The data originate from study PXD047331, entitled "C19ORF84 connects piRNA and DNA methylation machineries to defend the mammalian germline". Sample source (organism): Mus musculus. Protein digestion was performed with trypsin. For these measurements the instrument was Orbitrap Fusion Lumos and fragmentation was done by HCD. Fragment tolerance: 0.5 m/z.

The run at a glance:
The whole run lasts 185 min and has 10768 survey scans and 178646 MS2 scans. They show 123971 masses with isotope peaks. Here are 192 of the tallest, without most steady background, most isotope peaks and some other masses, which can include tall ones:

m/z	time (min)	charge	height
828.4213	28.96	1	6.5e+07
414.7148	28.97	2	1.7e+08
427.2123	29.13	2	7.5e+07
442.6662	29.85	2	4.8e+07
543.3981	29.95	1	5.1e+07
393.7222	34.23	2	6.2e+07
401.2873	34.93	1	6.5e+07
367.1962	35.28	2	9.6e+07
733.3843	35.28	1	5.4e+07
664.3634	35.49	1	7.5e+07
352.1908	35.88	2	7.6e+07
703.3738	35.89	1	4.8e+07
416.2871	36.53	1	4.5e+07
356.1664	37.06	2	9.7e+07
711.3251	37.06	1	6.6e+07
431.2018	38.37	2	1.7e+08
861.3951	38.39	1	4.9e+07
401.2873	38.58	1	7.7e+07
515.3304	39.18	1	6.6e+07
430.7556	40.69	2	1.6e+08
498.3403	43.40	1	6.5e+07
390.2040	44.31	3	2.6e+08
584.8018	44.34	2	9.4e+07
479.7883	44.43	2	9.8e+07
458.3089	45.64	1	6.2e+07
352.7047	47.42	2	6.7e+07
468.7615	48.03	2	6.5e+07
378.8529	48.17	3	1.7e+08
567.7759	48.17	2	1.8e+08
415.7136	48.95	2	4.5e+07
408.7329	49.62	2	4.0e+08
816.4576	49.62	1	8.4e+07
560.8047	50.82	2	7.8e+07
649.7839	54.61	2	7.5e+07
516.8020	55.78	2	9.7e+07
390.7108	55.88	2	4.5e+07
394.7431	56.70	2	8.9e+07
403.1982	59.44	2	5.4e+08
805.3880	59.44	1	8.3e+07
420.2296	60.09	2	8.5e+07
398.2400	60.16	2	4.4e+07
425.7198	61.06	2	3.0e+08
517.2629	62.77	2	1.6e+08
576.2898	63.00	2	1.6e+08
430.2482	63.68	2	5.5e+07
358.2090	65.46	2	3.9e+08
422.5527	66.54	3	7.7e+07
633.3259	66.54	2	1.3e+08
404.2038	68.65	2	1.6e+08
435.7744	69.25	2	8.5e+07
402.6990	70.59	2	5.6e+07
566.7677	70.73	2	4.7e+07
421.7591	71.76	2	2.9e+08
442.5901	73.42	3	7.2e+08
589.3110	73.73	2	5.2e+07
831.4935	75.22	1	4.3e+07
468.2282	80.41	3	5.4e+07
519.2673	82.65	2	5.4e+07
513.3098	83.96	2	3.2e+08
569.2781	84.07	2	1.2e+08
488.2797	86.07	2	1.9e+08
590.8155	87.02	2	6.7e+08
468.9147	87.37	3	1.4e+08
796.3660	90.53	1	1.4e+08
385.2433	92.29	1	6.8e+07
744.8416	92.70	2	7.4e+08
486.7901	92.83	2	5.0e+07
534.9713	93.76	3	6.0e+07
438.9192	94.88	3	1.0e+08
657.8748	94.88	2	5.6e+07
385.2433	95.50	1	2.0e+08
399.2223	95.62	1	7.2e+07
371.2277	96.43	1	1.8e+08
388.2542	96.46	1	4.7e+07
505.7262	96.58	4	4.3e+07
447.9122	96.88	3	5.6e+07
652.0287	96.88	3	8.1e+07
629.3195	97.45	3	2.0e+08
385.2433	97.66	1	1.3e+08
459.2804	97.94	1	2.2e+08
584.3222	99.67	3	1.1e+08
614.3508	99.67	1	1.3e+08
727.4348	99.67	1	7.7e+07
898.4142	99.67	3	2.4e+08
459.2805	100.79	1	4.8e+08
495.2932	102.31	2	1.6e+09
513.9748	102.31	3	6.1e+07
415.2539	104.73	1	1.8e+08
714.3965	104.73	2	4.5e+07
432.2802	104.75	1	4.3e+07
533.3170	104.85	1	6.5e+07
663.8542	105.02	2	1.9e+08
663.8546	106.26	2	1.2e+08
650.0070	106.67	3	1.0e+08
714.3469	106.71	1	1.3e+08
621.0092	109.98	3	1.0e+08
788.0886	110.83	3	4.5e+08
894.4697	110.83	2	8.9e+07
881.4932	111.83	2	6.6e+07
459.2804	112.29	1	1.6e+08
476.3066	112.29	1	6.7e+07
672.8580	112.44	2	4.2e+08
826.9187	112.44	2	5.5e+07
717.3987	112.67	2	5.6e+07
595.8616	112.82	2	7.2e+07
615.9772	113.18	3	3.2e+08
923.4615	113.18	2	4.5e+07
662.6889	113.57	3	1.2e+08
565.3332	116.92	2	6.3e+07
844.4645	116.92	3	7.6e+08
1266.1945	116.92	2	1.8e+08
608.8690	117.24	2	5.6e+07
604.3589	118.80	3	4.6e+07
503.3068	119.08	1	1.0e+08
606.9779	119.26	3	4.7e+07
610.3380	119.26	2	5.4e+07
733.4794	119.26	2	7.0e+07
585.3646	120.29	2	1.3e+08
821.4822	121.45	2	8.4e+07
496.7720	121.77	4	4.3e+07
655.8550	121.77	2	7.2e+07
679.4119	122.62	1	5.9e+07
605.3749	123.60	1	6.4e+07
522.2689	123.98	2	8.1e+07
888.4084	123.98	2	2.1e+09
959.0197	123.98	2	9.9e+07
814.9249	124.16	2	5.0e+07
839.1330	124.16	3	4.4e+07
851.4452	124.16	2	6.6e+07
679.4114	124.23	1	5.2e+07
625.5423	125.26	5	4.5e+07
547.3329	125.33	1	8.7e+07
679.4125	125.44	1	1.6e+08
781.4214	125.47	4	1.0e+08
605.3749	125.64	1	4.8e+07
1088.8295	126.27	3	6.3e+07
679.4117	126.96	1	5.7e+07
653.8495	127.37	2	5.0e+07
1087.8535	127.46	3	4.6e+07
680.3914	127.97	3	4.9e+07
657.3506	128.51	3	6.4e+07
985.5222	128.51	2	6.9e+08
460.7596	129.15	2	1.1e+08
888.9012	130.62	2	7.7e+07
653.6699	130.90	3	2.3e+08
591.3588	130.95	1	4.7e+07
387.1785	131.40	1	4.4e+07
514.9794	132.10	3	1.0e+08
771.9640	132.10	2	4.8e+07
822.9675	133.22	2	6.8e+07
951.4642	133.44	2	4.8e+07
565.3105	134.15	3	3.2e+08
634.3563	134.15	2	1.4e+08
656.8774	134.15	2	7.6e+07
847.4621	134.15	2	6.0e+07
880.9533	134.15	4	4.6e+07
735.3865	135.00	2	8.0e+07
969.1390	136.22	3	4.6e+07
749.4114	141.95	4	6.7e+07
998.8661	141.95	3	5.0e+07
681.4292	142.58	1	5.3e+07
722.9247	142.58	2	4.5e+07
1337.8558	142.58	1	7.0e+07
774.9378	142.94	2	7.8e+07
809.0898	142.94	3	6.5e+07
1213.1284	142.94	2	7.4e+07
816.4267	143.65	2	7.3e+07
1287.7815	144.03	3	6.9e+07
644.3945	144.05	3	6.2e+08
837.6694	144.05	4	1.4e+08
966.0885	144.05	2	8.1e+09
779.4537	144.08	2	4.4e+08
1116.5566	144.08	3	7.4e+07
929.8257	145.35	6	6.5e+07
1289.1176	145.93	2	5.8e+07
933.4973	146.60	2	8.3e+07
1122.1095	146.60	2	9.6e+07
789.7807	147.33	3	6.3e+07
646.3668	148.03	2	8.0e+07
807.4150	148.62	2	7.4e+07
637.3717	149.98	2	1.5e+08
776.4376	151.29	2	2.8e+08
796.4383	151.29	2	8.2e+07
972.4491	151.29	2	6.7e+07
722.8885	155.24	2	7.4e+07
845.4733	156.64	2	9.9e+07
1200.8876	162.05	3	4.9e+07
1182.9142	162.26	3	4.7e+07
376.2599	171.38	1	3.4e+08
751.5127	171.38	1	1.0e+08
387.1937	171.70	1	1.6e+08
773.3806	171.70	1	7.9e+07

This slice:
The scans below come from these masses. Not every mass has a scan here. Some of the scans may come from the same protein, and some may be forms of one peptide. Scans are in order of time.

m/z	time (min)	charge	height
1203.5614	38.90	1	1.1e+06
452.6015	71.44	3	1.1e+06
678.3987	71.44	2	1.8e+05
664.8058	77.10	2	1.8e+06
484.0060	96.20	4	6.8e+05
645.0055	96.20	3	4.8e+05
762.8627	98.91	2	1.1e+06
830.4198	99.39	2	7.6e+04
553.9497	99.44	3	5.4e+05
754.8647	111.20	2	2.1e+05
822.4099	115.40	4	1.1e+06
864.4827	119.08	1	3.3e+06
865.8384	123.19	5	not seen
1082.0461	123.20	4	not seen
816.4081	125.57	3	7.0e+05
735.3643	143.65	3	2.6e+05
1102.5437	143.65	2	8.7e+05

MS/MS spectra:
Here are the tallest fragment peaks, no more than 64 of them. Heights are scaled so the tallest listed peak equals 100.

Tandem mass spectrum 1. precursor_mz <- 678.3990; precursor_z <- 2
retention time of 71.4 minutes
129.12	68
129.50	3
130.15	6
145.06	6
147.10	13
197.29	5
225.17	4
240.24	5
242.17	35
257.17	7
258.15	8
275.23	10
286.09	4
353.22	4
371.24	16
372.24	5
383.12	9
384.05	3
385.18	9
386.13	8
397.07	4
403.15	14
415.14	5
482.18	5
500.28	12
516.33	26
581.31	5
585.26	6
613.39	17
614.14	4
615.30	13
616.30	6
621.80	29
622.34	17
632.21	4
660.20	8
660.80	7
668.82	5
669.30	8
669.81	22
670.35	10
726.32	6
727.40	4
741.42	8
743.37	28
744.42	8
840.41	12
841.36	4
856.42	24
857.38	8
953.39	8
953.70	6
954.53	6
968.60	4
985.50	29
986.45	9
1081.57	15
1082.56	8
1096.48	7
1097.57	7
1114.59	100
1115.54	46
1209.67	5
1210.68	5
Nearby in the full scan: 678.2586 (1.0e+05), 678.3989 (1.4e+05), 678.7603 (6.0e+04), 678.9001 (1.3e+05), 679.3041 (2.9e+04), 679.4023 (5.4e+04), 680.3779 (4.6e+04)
Peptide: LKEEIQVLQQK
Confidence: 99%
Protein: Ubiquitin carboxyl-terminal hydrolase 28 (Usp28, Q5I043)
Assigned peaks:
147.10	y1+
275.23	y2+
403.15	y3+
516.33	y4+
615.30	y5+
743.37	y6+
856.42	y7+
985.50	y8+
1114.59	y9+
621.80	y10++
242.17	b2+
371.24	b3+
500.28	b4+
613.39	b5+
741.42	b6+
840.41	b7+
953.39	b8+
1081.57	b9+
1209.67	b10+
129.12	y1-H2O+
257.17	y2-H2O+
258.15	y2-NH3+
385.18	y3-H2O+
726.32	y6-NH3+
968.60	y8-NH3+
1096.48	y9-H2O+
1097.57	y9-NH3+
225.17	b2-NH3+
353.22	b3-H2O+
482.18	b4-H2O+
669.30	p-H2O++
670.35	p-NH3++
616.30	y5+ iso1
727.40	y6-NH3+ iso1
744.42	y6+ iso1
841.36	b7+ iso1
857.38	y7+ iso1
986.45	y8+ iso1
1082.56	b9+ iso1
1115.54	y9+ iso1

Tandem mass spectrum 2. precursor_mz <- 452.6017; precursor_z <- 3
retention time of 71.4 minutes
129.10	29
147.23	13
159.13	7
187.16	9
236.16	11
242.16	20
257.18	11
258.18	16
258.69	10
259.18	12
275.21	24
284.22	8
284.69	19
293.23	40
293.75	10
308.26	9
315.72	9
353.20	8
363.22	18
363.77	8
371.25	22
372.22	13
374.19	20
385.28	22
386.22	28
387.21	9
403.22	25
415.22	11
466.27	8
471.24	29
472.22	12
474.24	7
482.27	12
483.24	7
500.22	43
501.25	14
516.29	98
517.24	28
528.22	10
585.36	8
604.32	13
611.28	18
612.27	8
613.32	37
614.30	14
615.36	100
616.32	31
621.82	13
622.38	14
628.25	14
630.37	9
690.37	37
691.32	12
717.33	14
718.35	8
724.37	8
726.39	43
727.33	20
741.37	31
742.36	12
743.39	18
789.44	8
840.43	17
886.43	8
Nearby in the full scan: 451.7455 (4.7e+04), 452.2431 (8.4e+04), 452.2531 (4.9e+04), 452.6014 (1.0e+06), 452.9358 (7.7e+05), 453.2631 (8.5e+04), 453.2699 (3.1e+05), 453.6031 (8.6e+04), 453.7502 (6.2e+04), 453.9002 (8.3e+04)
Same neutral mass as scan 1, at another charge and at about the same time. Shared peaks include that scan's b7+, y1+, y2+, y3+, y4+, y5+, y6+ and y10++.
Peptide: LKEEIQVLQQK
Confidence: 99%
Protein: Ubiquitin carboxyl-terminal hydrolase 28 (Usp28, Q5I043)
Assigned peaks:
147.23	y1+
275.21	y2+
403.22	y3+
516.29	y4+
258.69	y4++
615.36	y5+
308.26	y5++
743.39	y6+
621.82	y10++
242.16	b2+
371.25	b3+
500.22	b4+
613.32	b5+
741.37	b6+
840.43	b7+
129.10	y1-H2O+
257.18	y2-H2O+
386.22	y3-NH3+
726.39	y6-NH3+
353.20	b3-H2O+
482.27	b4-H2O+
585.36	a5+
387.21	y3-NH3+ iso1
501.25	b4+ iso1
517.24	y4+ iso1
614.30	b5+ iso1
616.32	y5+ iso1
727.33	y6-NH3+ iso1
742.36	b6+ iso1

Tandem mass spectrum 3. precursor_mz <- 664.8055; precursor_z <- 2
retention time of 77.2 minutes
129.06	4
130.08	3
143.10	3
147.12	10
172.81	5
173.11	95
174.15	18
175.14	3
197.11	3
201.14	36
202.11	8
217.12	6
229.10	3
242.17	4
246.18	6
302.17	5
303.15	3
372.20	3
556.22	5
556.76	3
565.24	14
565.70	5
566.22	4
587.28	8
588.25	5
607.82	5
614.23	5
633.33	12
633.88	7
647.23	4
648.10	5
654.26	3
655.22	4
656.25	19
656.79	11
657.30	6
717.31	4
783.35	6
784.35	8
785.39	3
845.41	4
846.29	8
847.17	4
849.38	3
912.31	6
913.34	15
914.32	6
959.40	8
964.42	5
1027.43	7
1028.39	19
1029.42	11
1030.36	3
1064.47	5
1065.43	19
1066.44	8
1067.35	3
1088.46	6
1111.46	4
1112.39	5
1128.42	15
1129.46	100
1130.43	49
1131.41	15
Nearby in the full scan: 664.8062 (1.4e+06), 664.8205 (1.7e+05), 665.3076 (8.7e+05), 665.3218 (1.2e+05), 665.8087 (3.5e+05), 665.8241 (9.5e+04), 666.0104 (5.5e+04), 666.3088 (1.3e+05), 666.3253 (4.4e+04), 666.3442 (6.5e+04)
Peptide: TVTDEEM(ox)NFVK
Confidence: 99%
Protein: Ubiquitin carboxyl-terminal hydrolase 28 (Usp28, Q5I043)
Assigned peaks:
147.12	y1+
246.18	y2+
654.26	y5+
783.35	y6+
1027.43	y8+
1128.42	y9+
565.24	y9++
201.14	b2+
302.17	b3+
129.06	y1-H2O+
229.10	y2-NH3+
1111.46	y9-NH3+
1065.43	b9-H2O+
173.11	a2+
656.79	p-NH3++

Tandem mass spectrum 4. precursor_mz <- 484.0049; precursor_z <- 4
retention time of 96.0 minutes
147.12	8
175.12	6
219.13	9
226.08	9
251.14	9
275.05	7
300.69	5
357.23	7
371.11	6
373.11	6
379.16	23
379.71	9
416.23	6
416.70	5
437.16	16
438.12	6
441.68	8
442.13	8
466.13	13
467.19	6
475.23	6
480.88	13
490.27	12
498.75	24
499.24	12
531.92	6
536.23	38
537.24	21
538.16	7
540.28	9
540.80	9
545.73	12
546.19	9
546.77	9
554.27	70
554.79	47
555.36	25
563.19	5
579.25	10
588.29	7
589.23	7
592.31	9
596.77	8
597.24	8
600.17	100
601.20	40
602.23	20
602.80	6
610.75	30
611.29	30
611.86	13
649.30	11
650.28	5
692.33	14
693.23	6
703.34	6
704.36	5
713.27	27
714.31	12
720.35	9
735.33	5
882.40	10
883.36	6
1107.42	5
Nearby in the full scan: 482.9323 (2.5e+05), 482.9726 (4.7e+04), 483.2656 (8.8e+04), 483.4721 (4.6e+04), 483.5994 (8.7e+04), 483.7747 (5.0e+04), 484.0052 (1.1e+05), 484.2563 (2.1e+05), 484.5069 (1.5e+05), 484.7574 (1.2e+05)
Peptide: IHNKLEFPQIIYM(ox)DR
Confidence: 99%
Protein: Ubiquitin carboxyl-terminal hydrolase 28 (Usp28, Q5I043)
Assigned peaks:
175.12	y1+
437.16	y3+
219.13	y3++
600.17	y4+
300.69	y4++
713.27	y5+
357.23	y5++
251.14	b2+
735.33	b6+
882.40	b7+
441.68	b7++
490.27	b8++
1107.42	b9+
554.27	b9++
611.29	b10++
475.23	b4-H2O+
588.29	b5-H2O+
545.73	b9-NH3++ or b9-H2O++
438.12	y3+ iso1
601.20	y4+ iso1
714.31	y5+ iso1
883.36	b7+ iso1

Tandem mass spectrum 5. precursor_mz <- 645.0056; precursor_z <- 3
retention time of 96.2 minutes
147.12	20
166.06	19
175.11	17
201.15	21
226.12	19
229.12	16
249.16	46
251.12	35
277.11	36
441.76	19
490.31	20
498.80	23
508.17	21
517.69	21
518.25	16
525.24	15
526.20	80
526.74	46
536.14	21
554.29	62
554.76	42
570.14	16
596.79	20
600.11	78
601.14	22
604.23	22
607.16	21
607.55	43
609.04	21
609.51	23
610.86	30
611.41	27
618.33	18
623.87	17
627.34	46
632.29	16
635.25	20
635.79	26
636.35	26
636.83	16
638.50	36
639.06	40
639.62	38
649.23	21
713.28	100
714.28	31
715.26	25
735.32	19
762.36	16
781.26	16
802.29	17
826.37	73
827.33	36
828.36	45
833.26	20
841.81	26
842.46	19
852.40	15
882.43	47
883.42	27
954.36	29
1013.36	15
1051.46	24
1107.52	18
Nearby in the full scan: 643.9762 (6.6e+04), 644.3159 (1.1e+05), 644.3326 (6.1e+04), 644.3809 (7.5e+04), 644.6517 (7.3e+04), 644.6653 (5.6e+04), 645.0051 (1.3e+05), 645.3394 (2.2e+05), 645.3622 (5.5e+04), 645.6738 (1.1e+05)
Same neutral mass as scan 4, in a different charge state and at about the same time. Recurring here: scan 4's b7++, b8++, b9+, b9++, b10++, y1+, y4+ and y5+.
Peptide: IHNKLEFPQIIYM(ox)DR
Confidence: 99%
Protein: Ubiquitin carboxyl-terminal hydrolase 28 (Usp28, Q5I043)
Assigned peaks:
175.11	y1+
600.11	y4+
713.28	y5+
826.37	y6+
954.36	y7+
1051.46	y8+
526.20	y8++
841.81	y13++
607.55	y14+++
251.12	b2+
735.32	b6+
882.43	b7+
441.76	b7++
490.31	b8++
1107.52	b9+
554.29	b9++
610.86	b10++
639.06	p-H2O+++
601.14	y4+ iso1
714.28	y5+ iso1
827.33	y6+ iso1
883.42	b7+ iso1

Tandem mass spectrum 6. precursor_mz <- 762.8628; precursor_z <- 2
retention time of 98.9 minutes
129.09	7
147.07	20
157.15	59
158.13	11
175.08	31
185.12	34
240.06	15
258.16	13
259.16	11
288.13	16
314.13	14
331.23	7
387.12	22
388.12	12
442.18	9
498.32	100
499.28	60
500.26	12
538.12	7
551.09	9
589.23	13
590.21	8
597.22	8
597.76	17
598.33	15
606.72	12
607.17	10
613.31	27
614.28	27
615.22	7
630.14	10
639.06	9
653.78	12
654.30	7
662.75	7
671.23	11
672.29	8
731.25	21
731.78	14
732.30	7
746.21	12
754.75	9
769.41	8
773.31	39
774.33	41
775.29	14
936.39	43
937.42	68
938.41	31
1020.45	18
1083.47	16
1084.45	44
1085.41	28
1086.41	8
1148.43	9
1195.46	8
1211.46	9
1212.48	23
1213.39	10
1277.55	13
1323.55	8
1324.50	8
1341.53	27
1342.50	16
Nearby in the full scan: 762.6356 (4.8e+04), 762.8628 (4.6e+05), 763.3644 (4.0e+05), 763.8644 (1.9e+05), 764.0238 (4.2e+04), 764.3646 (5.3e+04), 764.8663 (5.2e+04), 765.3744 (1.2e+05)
Peptide: AIEQM(ox)YC(cam)DPLLR
Confidence: 99%
Protein: Ubiquitin carboxyl-terminal hydrolase 28 (Usp28, Q5I043)
Assigned peaks:
175.08	y1+
288.13	y2+
498.32	y4+
613.31	y5+
773.31	y6+
387.12	y6++
936.39	y7+
1083.47	y8+
1211.46	y9+
606.72	y9++
671.23	y10++
185.12	b2+
314.13	b3+
442.18	b4+
589.23	b5+
597.22	y9-H2O++
1323.55	y10-NH3+
157.15	a2+
1324.50	y10-NH3+ iso1

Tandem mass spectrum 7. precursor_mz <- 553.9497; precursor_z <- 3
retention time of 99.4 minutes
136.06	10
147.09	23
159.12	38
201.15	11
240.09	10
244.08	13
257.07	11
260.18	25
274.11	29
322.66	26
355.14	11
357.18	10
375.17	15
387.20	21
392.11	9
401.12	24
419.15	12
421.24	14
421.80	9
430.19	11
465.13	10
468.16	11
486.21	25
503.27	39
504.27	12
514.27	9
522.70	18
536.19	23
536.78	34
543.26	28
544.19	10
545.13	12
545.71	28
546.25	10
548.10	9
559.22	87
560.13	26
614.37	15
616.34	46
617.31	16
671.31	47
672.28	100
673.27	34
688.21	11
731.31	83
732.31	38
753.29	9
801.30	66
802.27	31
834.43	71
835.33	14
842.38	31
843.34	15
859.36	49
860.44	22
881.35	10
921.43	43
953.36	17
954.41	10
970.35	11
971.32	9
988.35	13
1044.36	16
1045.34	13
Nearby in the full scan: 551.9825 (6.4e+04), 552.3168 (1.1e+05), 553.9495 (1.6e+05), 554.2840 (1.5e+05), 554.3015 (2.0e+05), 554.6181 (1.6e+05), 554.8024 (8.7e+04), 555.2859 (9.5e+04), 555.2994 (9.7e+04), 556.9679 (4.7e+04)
Peptide: WRSEIEQDIQDLK
Confidence: 99%
Protein: Ubiquitin carboxyl-terminal hydrolase 28 (Usp28, Q5I043)
Assigned peaks:
147.09	y1+
260.18	y2+
375.17	y3+
503.27	y4+
616.34	y5+
731.31	y6+
859.36	y7+
988.35	y8+
559.22	b4+
672.28	b5+
801.30	b6+
401.12	b6++
465.13	b7++
1044.36	b8+
522.70	b8++
357.18	y3-H2O+ or y6-H2O++
430.19	b3+ or y7++
548.10	p-H2O+++
159.12	imm(W)
504.27	y4+ iso1
560.13	b4+ iso1
617.31	y5+ iso1
673.27	b5+ iso1
732.31	y6+ iso1
802.27	b6+ iso1
860.44	y7+ iso1

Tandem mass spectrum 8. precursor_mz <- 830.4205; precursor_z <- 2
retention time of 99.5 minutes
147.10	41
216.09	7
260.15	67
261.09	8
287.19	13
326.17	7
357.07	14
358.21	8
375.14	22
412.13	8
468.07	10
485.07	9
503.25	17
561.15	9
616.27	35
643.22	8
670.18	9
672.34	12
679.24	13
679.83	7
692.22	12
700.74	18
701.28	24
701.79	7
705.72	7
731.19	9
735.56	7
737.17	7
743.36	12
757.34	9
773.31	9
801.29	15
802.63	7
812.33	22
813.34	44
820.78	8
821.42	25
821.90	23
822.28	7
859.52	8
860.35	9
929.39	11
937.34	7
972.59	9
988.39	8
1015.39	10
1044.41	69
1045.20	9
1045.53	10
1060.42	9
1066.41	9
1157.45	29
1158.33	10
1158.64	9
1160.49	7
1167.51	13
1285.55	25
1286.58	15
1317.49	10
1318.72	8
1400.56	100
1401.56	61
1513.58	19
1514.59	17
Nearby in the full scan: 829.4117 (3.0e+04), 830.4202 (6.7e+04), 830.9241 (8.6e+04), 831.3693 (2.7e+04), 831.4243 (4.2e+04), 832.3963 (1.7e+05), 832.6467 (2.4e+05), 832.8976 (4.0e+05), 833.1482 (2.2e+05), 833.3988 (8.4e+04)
The same neutral mass as scan 7, in a different charge state and at about the same time. The peaks in common include that scan's y1+, y2+, y3+, y4+, y5+, y6+, y7+ and y8+.
Peptide: WRSEIEQDIQDLK
Confidence: 99%
Protein: Ubiquitin carboxyl-terminal hydrolase 28 (Usp28, Q5I043)
Assigned peaks:
147.10	y1+
260.15	y2+
375.14	y3+
503.25	y4+
616.27	y5+
731.19	y6+
859.52	y7+
988.39	y8+
1317.49	y11+
737.17	y12++
672.34	b5+
801.29	b6+
929.39	b7+
1044.41	b8+
1157.45	b9+
1285.55	b10+
643.22	b10++
1400.56	b11+
700.74	b11++
1513.58	b12+
757.34	b12++
326.17	b2-NH3+
412.13	b3-H2O+
773.31	a6+
357.07	y3-H2O+ or y6-H2O++
821.42	p-H2O++
1158.33	b9+ iso1
1286.58	b10+ iso1
1401.56	b11+ iso1
1514.59	b12+ iso1

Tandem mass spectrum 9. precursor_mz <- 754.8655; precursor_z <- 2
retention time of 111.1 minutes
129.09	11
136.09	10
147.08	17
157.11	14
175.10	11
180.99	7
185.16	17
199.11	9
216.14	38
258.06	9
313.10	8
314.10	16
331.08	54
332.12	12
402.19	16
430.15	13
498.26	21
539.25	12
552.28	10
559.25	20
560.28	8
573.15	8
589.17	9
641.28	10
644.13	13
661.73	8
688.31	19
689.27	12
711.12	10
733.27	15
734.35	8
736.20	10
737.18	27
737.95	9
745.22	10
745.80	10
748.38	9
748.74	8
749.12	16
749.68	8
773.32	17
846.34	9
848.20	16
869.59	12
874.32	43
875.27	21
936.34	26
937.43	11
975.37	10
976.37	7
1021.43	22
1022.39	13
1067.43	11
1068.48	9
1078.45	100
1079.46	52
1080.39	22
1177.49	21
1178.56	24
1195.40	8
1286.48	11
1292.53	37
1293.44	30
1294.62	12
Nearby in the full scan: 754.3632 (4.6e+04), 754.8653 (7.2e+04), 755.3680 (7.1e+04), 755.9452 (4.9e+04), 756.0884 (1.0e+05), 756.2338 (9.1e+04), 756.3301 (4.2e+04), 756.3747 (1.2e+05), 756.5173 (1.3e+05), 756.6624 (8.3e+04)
Compared with scan 6, the neutral mass is about 15.99 Da lighter. Recurring here: scan 6's b2+, b3+, y1+, y4+, y6+ and y7+. Shifted by that mass: scan 6's b5+ to 573.15, y8+ to 1067.43, y9+ to 1195.40.
Peptide: AIEQMYC(cam)DPLLR
Confidence: 95%
Protein: Ubiquitin carboxyl-terminal hydrolase 28 (Usp28, Q5I043)
Assigned peaks:
175.10	y1+
498.26	y4+
773.32	y6+
936.34	y7+
1067.43	y8+
1195.40	y9+
185.16	b2+
314.10	b3+
573.15	b5+
736.20	b6+
1177.49	y9-H2O+
157.11	a2+
745.80	p-H2O++
136.09	imm(Y)
937.43	y7+ iso1

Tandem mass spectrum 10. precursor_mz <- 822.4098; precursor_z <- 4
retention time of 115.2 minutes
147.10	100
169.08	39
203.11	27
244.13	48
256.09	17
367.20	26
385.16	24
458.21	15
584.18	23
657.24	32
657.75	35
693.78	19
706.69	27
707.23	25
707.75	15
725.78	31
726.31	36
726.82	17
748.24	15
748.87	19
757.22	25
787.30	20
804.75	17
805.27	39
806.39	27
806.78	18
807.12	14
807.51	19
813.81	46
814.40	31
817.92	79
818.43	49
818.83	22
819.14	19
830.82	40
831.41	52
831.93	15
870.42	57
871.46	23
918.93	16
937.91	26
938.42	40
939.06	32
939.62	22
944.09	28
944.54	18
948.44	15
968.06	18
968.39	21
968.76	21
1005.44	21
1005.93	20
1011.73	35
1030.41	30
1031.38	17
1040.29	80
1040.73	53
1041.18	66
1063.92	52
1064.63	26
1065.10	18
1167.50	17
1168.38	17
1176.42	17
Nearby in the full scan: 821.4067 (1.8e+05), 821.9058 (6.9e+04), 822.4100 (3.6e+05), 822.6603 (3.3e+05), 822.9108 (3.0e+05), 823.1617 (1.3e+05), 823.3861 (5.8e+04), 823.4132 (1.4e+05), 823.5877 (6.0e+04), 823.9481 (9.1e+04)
Peptide: PASESC(cam)LSGSAEHVTLPLPSVHC(cam)PISDLTPK
Confidence: 99%
Protein: Ubiquitin carboxyl-terminal hydrolase 28 (Usp28, Q5I043)
Assigned peaks:
147.10	y1+
244.13	y2+
458.21	y4+
870.42	y8+
1030.41	y9+
1167.50	y10+
831.41	y15++
938.42	y17++
968.39	y27+++
1040.29	y29+++
1063.92	y30+++
169.08	b2+
256.09	b3+
385.16	b4+
1176.42	b12+
657.75	b13++
706.69	b14++
757.22	b15++
813.81	b16++
918.93	b18++
944.09	b27+++
367.20	b4-H2O+
817.92	p-H2O++++
871.46	y8+ iso1
1031.38	y9+ iso1

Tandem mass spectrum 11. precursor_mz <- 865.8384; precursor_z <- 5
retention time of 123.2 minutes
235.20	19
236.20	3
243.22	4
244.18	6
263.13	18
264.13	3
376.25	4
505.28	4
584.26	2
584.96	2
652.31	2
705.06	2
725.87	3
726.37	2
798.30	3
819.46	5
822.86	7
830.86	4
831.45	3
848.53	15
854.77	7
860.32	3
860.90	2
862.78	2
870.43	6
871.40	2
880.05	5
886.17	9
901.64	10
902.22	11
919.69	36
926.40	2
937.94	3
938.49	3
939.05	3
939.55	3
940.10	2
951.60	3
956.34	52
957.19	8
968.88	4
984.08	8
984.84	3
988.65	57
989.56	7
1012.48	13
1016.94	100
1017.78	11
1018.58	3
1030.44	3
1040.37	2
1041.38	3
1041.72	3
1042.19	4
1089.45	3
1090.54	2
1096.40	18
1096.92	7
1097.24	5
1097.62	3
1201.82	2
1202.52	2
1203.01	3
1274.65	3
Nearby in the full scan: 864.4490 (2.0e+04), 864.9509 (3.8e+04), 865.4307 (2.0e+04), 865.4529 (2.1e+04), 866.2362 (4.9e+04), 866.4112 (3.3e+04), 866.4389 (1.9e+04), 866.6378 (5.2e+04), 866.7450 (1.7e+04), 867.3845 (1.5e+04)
Compared with scan 10, this peptide measures about 1038.55 Da heavier. The peaks in common include scan 10's y2+, y8+ and y9+.
Peptide: YVIEFASTKPASESC(cam)LSGSAEHVTLPLPSVHC(cam)PISDLTPK
Confidence: 90%
Protein: Ubiquitin carboxyl-terminal hydrolase 28 (Usp28, Q5I043)
Assigned peaks:
244.18	y2+
870.43	y8+
1030.44	y9+
848.53	y24+++
886.17	y25+++
1096.40	y31+++
263.13	b2+
376.25	b3+
505.28	b4+
652.31	b5+
1012.48	y9-H2O+
235.20	a2+
871.40	y8+ iso1

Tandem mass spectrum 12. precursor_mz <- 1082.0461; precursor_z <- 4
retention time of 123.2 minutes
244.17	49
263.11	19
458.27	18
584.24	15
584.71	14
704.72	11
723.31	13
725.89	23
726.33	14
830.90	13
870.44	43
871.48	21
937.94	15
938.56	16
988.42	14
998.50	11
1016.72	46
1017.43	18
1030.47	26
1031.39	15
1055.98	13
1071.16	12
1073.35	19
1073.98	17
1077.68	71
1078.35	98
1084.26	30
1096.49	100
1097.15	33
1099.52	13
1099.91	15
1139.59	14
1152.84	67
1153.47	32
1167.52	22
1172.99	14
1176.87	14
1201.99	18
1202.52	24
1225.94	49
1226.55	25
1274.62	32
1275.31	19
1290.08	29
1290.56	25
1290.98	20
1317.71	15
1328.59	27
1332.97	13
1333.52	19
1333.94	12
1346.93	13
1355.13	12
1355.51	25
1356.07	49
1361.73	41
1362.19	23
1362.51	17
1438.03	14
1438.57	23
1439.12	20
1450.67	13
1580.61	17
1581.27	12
Same neutral mass as scan 11, in a different charge state and at about the same time. Shared peaks include scan 11's b2+, y2+, y8+, y9+ and y31+++.
Peptide: YVIEFASTKPASESC(cam)LSGSAEHVTLPLPSVHC(cam)PISDLTPK
Confidence: 90%
Protein: Ubiquitin carboxyl-terminal hydrolase 28 (Usp28, Q5I043)
Assigned peaks:
244.17	y2+
458.27	y4+
870.44	y8+
1030.47	y9+
1167.52	y10+
584.24	y10++
1450.67	y13+
725.89	y13++
830.90	y15++
937.94	y17++
1055.98	y19++
1328.59	y25++
1096.49	y31+++
1274.62	y36+++
1355.13	y38+++
263.11	b2+
723.31	b6+
1176.87	b22++
1225.94	b23++
1333.52	b25++
1438.57	b27++
1152.84	b32+++
1290.08	b36+++
1361.73	b38+++
1077.68	p-H2O++++
871.48	y8+ iso1
1031.39	y9+ iso1

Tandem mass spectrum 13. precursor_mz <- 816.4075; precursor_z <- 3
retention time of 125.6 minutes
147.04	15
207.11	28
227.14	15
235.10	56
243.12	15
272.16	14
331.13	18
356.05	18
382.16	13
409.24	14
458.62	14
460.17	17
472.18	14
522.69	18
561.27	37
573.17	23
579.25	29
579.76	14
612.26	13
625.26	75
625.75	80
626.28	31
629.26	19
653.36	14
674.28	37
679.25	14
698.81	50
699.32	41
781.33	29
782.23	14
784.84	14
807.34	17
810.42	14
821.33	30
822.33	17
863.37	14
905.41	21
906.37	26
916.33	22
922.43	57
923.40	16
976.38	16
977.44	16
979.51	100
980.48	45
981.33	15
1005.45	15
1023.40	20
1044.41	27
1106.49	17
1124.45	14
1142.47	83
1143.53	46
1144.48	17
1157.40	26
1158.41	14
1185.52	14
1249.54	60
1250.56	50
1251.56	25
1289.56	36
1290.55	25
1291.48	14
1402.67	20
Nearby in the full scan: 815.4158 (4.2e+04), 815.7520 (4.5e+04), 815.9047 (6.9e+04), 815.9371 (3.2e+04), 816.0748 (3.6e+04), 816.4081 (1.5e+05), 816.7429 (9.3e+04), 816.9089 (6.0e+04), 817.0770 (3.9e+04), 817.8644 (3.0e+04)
Peptide: NKSENPM(ox)VQLFYGTFLTEGVR at M+1
Confidence: 98%
Protein: Ubiquitin carboxyl-terminal hydrolase 28 (Usp28, Q5I043)
Assigned peaks:
331.13	y3+
460.17	y4+
561.27	y5+
674.28	y6+
821.33	y7+
922.43	y8+
979.51	y9+
1142.47	y10+
1289.56	y11+
1402.67	y12+
243.12	b2+
573.17	b5+
409.24	b7++
916.33	b8+
458.62	b8++
1044.41	b9+
522.69	b9++
1157.40	b10+
579.25	b10++
905.41	y8-NH3+
1124.45	y10-H2O+
822.33	y7+ iso1
923.40	y8+ iso1
980.48	y9+ iso1
1143.53	y10+ iso1
1158.41	b10+ iso1
1290.55	y11+ iso1

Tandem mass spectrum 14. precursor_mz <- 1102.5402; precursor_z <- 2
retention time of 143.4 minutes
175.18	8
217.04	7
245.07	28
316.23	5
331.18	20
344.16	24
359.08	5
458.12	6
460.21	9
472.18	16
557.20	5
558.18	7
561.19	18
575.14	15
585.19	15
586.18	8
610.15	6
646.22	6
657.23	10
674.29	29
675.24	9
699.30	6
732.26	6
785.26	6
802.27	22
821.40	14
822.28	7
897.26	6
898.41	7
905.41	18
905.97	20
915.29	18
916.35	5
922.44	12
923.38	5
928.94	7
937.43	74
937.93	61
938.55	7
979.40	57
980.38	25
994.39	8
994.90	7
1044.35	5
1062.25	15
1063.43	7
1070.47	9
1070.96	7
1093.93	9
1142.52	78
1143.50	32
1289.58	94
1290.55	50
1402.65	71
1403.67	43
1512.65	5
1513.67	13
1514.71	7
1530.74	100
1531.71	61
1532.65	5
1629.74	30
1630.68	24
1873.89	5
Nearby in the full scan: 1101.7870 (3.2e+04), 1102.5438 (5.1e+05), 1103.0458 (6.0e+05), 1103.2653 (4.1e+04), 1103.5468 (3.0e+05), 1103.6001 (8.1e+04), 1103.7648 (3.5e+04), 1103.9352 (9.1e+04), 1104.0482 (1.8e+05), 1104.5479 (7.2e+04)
Peptide: SENPM(ox)VQLFYGTFLTEGVR
Confidence: 99%
Protein: Ubiquitin carboxyl-terminal hydrolase 28 (Usp28, Q5I043)
Assigned peaks:
175.18	y1+
331.18	y3+
460.21	y4+
561.19	y5+
821.40	y7+
922.44	y8+
979.40	y9+
1142.52	y10+
1289.58	y11+
1402.65	y12+
1530.74	y13+
1629.74	y14+
937.43	y16++
994.39	y17++
217.04	b2+
575.14	b5+
802.27	b7+
915.29	b8+
905.41	y8-NH3+
557.20	b5-H2O+
558.18	b5-NH3+
657.23	b6-NH3+
785.26	b7-NH3+
897.26	b8-H2O+
898.41	b8-NH3+
1044.35	b9-H2O+
646.22	a6+
674.29	y6+ or b6+
1513.67	y13-NH3+ or b13-NH3+
822.28	y7+ iso1
916.35	b8+ iso1
923.38	y8+ iso1
980.38	y9+ iso1
1143.50	y10+ iso1
1290.55	y11+ iso1
1403.67	y12+ iso1
1531.71	y13+ iso1
1630.68	y14+ iso1

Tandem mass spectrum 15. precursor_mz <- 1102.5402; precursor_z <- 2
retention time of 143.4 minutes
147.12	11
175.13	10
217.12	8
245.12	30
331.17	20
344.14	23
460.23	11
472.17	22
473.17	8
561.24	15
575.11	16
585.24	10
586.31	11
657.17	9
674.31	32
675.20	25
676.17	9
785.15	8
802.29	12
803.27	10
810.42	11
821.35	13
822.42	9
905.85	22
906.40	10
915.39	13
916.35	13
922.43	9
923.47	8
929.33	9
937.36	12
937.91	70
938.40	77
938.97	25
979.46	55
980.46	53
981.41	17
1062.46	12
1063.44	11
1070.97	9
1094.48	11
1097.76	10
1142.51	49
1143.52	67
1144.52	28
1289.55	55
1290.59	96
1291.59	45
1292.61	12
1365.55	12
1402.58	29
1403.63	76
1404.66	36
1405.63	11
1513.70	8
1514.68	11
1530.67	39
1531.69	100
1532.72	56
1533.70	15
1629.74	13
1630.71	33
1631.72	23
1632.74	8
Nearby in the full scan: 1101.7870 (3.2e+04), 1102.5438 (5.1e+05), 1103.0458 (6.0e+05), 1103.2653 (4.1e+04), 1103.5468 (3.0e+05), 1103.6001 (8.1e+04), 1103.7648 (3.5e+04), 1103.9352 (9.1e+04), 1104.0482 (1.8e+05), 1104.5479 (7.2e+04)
Same precursor as scan 14 and at about the same time. Shared peaks include scan 14's y7+, y8+, y9+, y10+, y11+, y12+, y14+ and y16++.
Peptide: SENPM(ox)VQLFYGTFLTEGVR
Confidence: 99%
Protein: Ubiquitin carboxyl-terminal hydrolase 28 (Usp28, Q5I043)
Assigned peaks:
175.13	y1+
331.17	y3+
460.23	y4+
561.24	y5+
674.31	y6+
821.35	y7+
922.43	y8+
979.46	y9+
1142.51	y10+
1289.55	y11+
1402.58	y12+
1629.74	y14+
937.91	y16++
217.12	b2+
575.11	b5+
802.29	b7+
915.39	b8+
1062.46	b9+
657.17	b6-NH3+
785.15	b7-NH3+
1365.55	b12-H2O+
1513.70	y13-NH3+ or b13-NH3+
1530.67	y13+ or b13+
1094.48	p-NH3++
822.42	y7+ iso1

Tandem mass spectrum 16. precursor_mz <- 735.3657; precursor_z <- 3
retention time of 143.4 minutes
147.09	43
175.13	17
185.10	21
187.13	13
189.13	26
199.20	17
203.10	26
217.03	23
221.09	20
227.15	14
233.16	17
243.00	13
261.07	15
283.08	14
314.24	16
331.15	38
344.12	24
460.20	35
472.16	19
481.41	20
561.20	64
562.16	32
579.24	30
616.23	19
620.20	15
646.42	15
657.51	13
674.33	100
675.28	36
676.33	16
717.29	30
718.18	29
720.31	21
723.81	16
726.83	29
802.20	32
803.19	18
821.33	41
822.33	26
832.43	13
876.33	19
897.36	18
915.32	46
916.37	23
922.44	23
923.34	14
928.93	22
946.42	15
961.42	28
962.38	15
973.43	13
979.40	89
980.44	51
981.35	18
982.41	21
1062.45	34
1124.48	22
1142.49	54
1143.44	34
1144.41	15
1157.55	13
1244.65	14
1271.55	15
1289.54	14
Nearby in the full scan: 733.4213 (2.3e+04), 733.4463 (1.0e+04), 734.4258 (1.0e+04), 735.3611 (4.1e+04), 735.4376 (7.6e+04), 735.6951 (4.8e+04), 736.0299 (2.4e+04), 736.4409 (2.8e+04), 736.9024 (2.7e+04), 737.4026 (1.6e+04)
The same neutral mass as scan 14, in a different charge state and at about the same time. Shared peaks include scan 14's y3+, y4+, y5+, y7+, y8+, y9+, y10+ and y11+.
Peptide: SENPM(ox)VQLFYGTFLTEGVR
Confidence: 90%
Protein: Ubiquitin carboxyl-terminal hydrolase 28 (Usp28, Q5I043)
Assigned peaks:
175.13	y1+
331.15	y3+
460.20	y4+
561.20	y5+
674.33	y6+
821.33	y7+
922.44	y8+
979.40	y9+
1142.49	y10+
1289.54	y11+
217.03	b2+
802.20	b7+
915.32	b8+
1062.45	b9+
961.42	y9-H2O+
1124.48	y10-H2O+
1271.55	y11-H2O+
897.36	b8-H2O+
562.16	y5+ iso1
675.28	y6+ iso1
803.19	b7+ iso1
916.37	b8+ iso1
923.34	y8+ iso1
962.38	y9-H2O+ iso1
980.44	y9+ iso1
1143.44	y10+ iso1

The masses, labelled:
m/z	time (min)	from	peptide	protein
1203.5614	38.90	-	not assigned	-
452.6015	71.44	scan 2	LKEEIQVLQQK	Usp28
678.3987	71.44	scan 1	LKEEIQVLQQK	Usp28
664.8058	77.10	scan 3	TVTDEEM(ox)NFVK	Usp28
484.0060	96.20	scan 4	IHNKLEFPQIIYM(ox)DR	Usp28
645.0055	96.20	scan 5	IHNKLEFPQIIYM(ox)DR	Usp28
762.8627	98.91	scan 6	AIEQM(ox)YC(cam)DPLLR	Usp28
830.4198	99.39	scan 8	WRSEIEQDIQDLK	Usp28
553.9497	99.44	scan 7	WRSEIEQDIQDLK	Usp28
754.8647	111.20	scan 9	AIEQMYC(cam)DPLLR	Usp28
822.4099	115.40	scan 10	PASESC(cam)LSGSAEHVTLPLPSVHC(cam)PISDLTPK	Usp28
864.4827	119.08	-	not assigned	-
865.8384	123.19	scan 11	YVIEFASTKPASESC(cam)LSGSAEHVTLPLPSVHC(cam)PISDLTPK	Usp28
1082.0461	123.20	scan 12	YVIEFASTKPASESC(cam)LSGSAEHVTLPLPSVHC(cam)PISDLTPK	Usp28
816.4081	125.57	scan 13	NKSENPM(ox)VQLFYGTFLTEGVR at M+1	Usp28
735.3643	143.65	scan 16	SENPM(ox)VQLFYGTFLTEGVR	Usp28
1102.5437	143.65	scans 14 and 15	SENPM(ox)VQLFYGTFLTEGVR	Usp28

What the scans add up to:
- Scans 1, 2, 3, 4, 5, 6, 7, 8, 9, 10, 11, 12, 13, 14, 15 and 16: 9 peptides of Ubiquitin carboxyl-terminal hydrolase 28 (Usp28, Q5I043). These scans cover residues 283-303, 383-397, 416-426, 448-487, 537-547, 553-565 and 574-585 of its 1051 residues.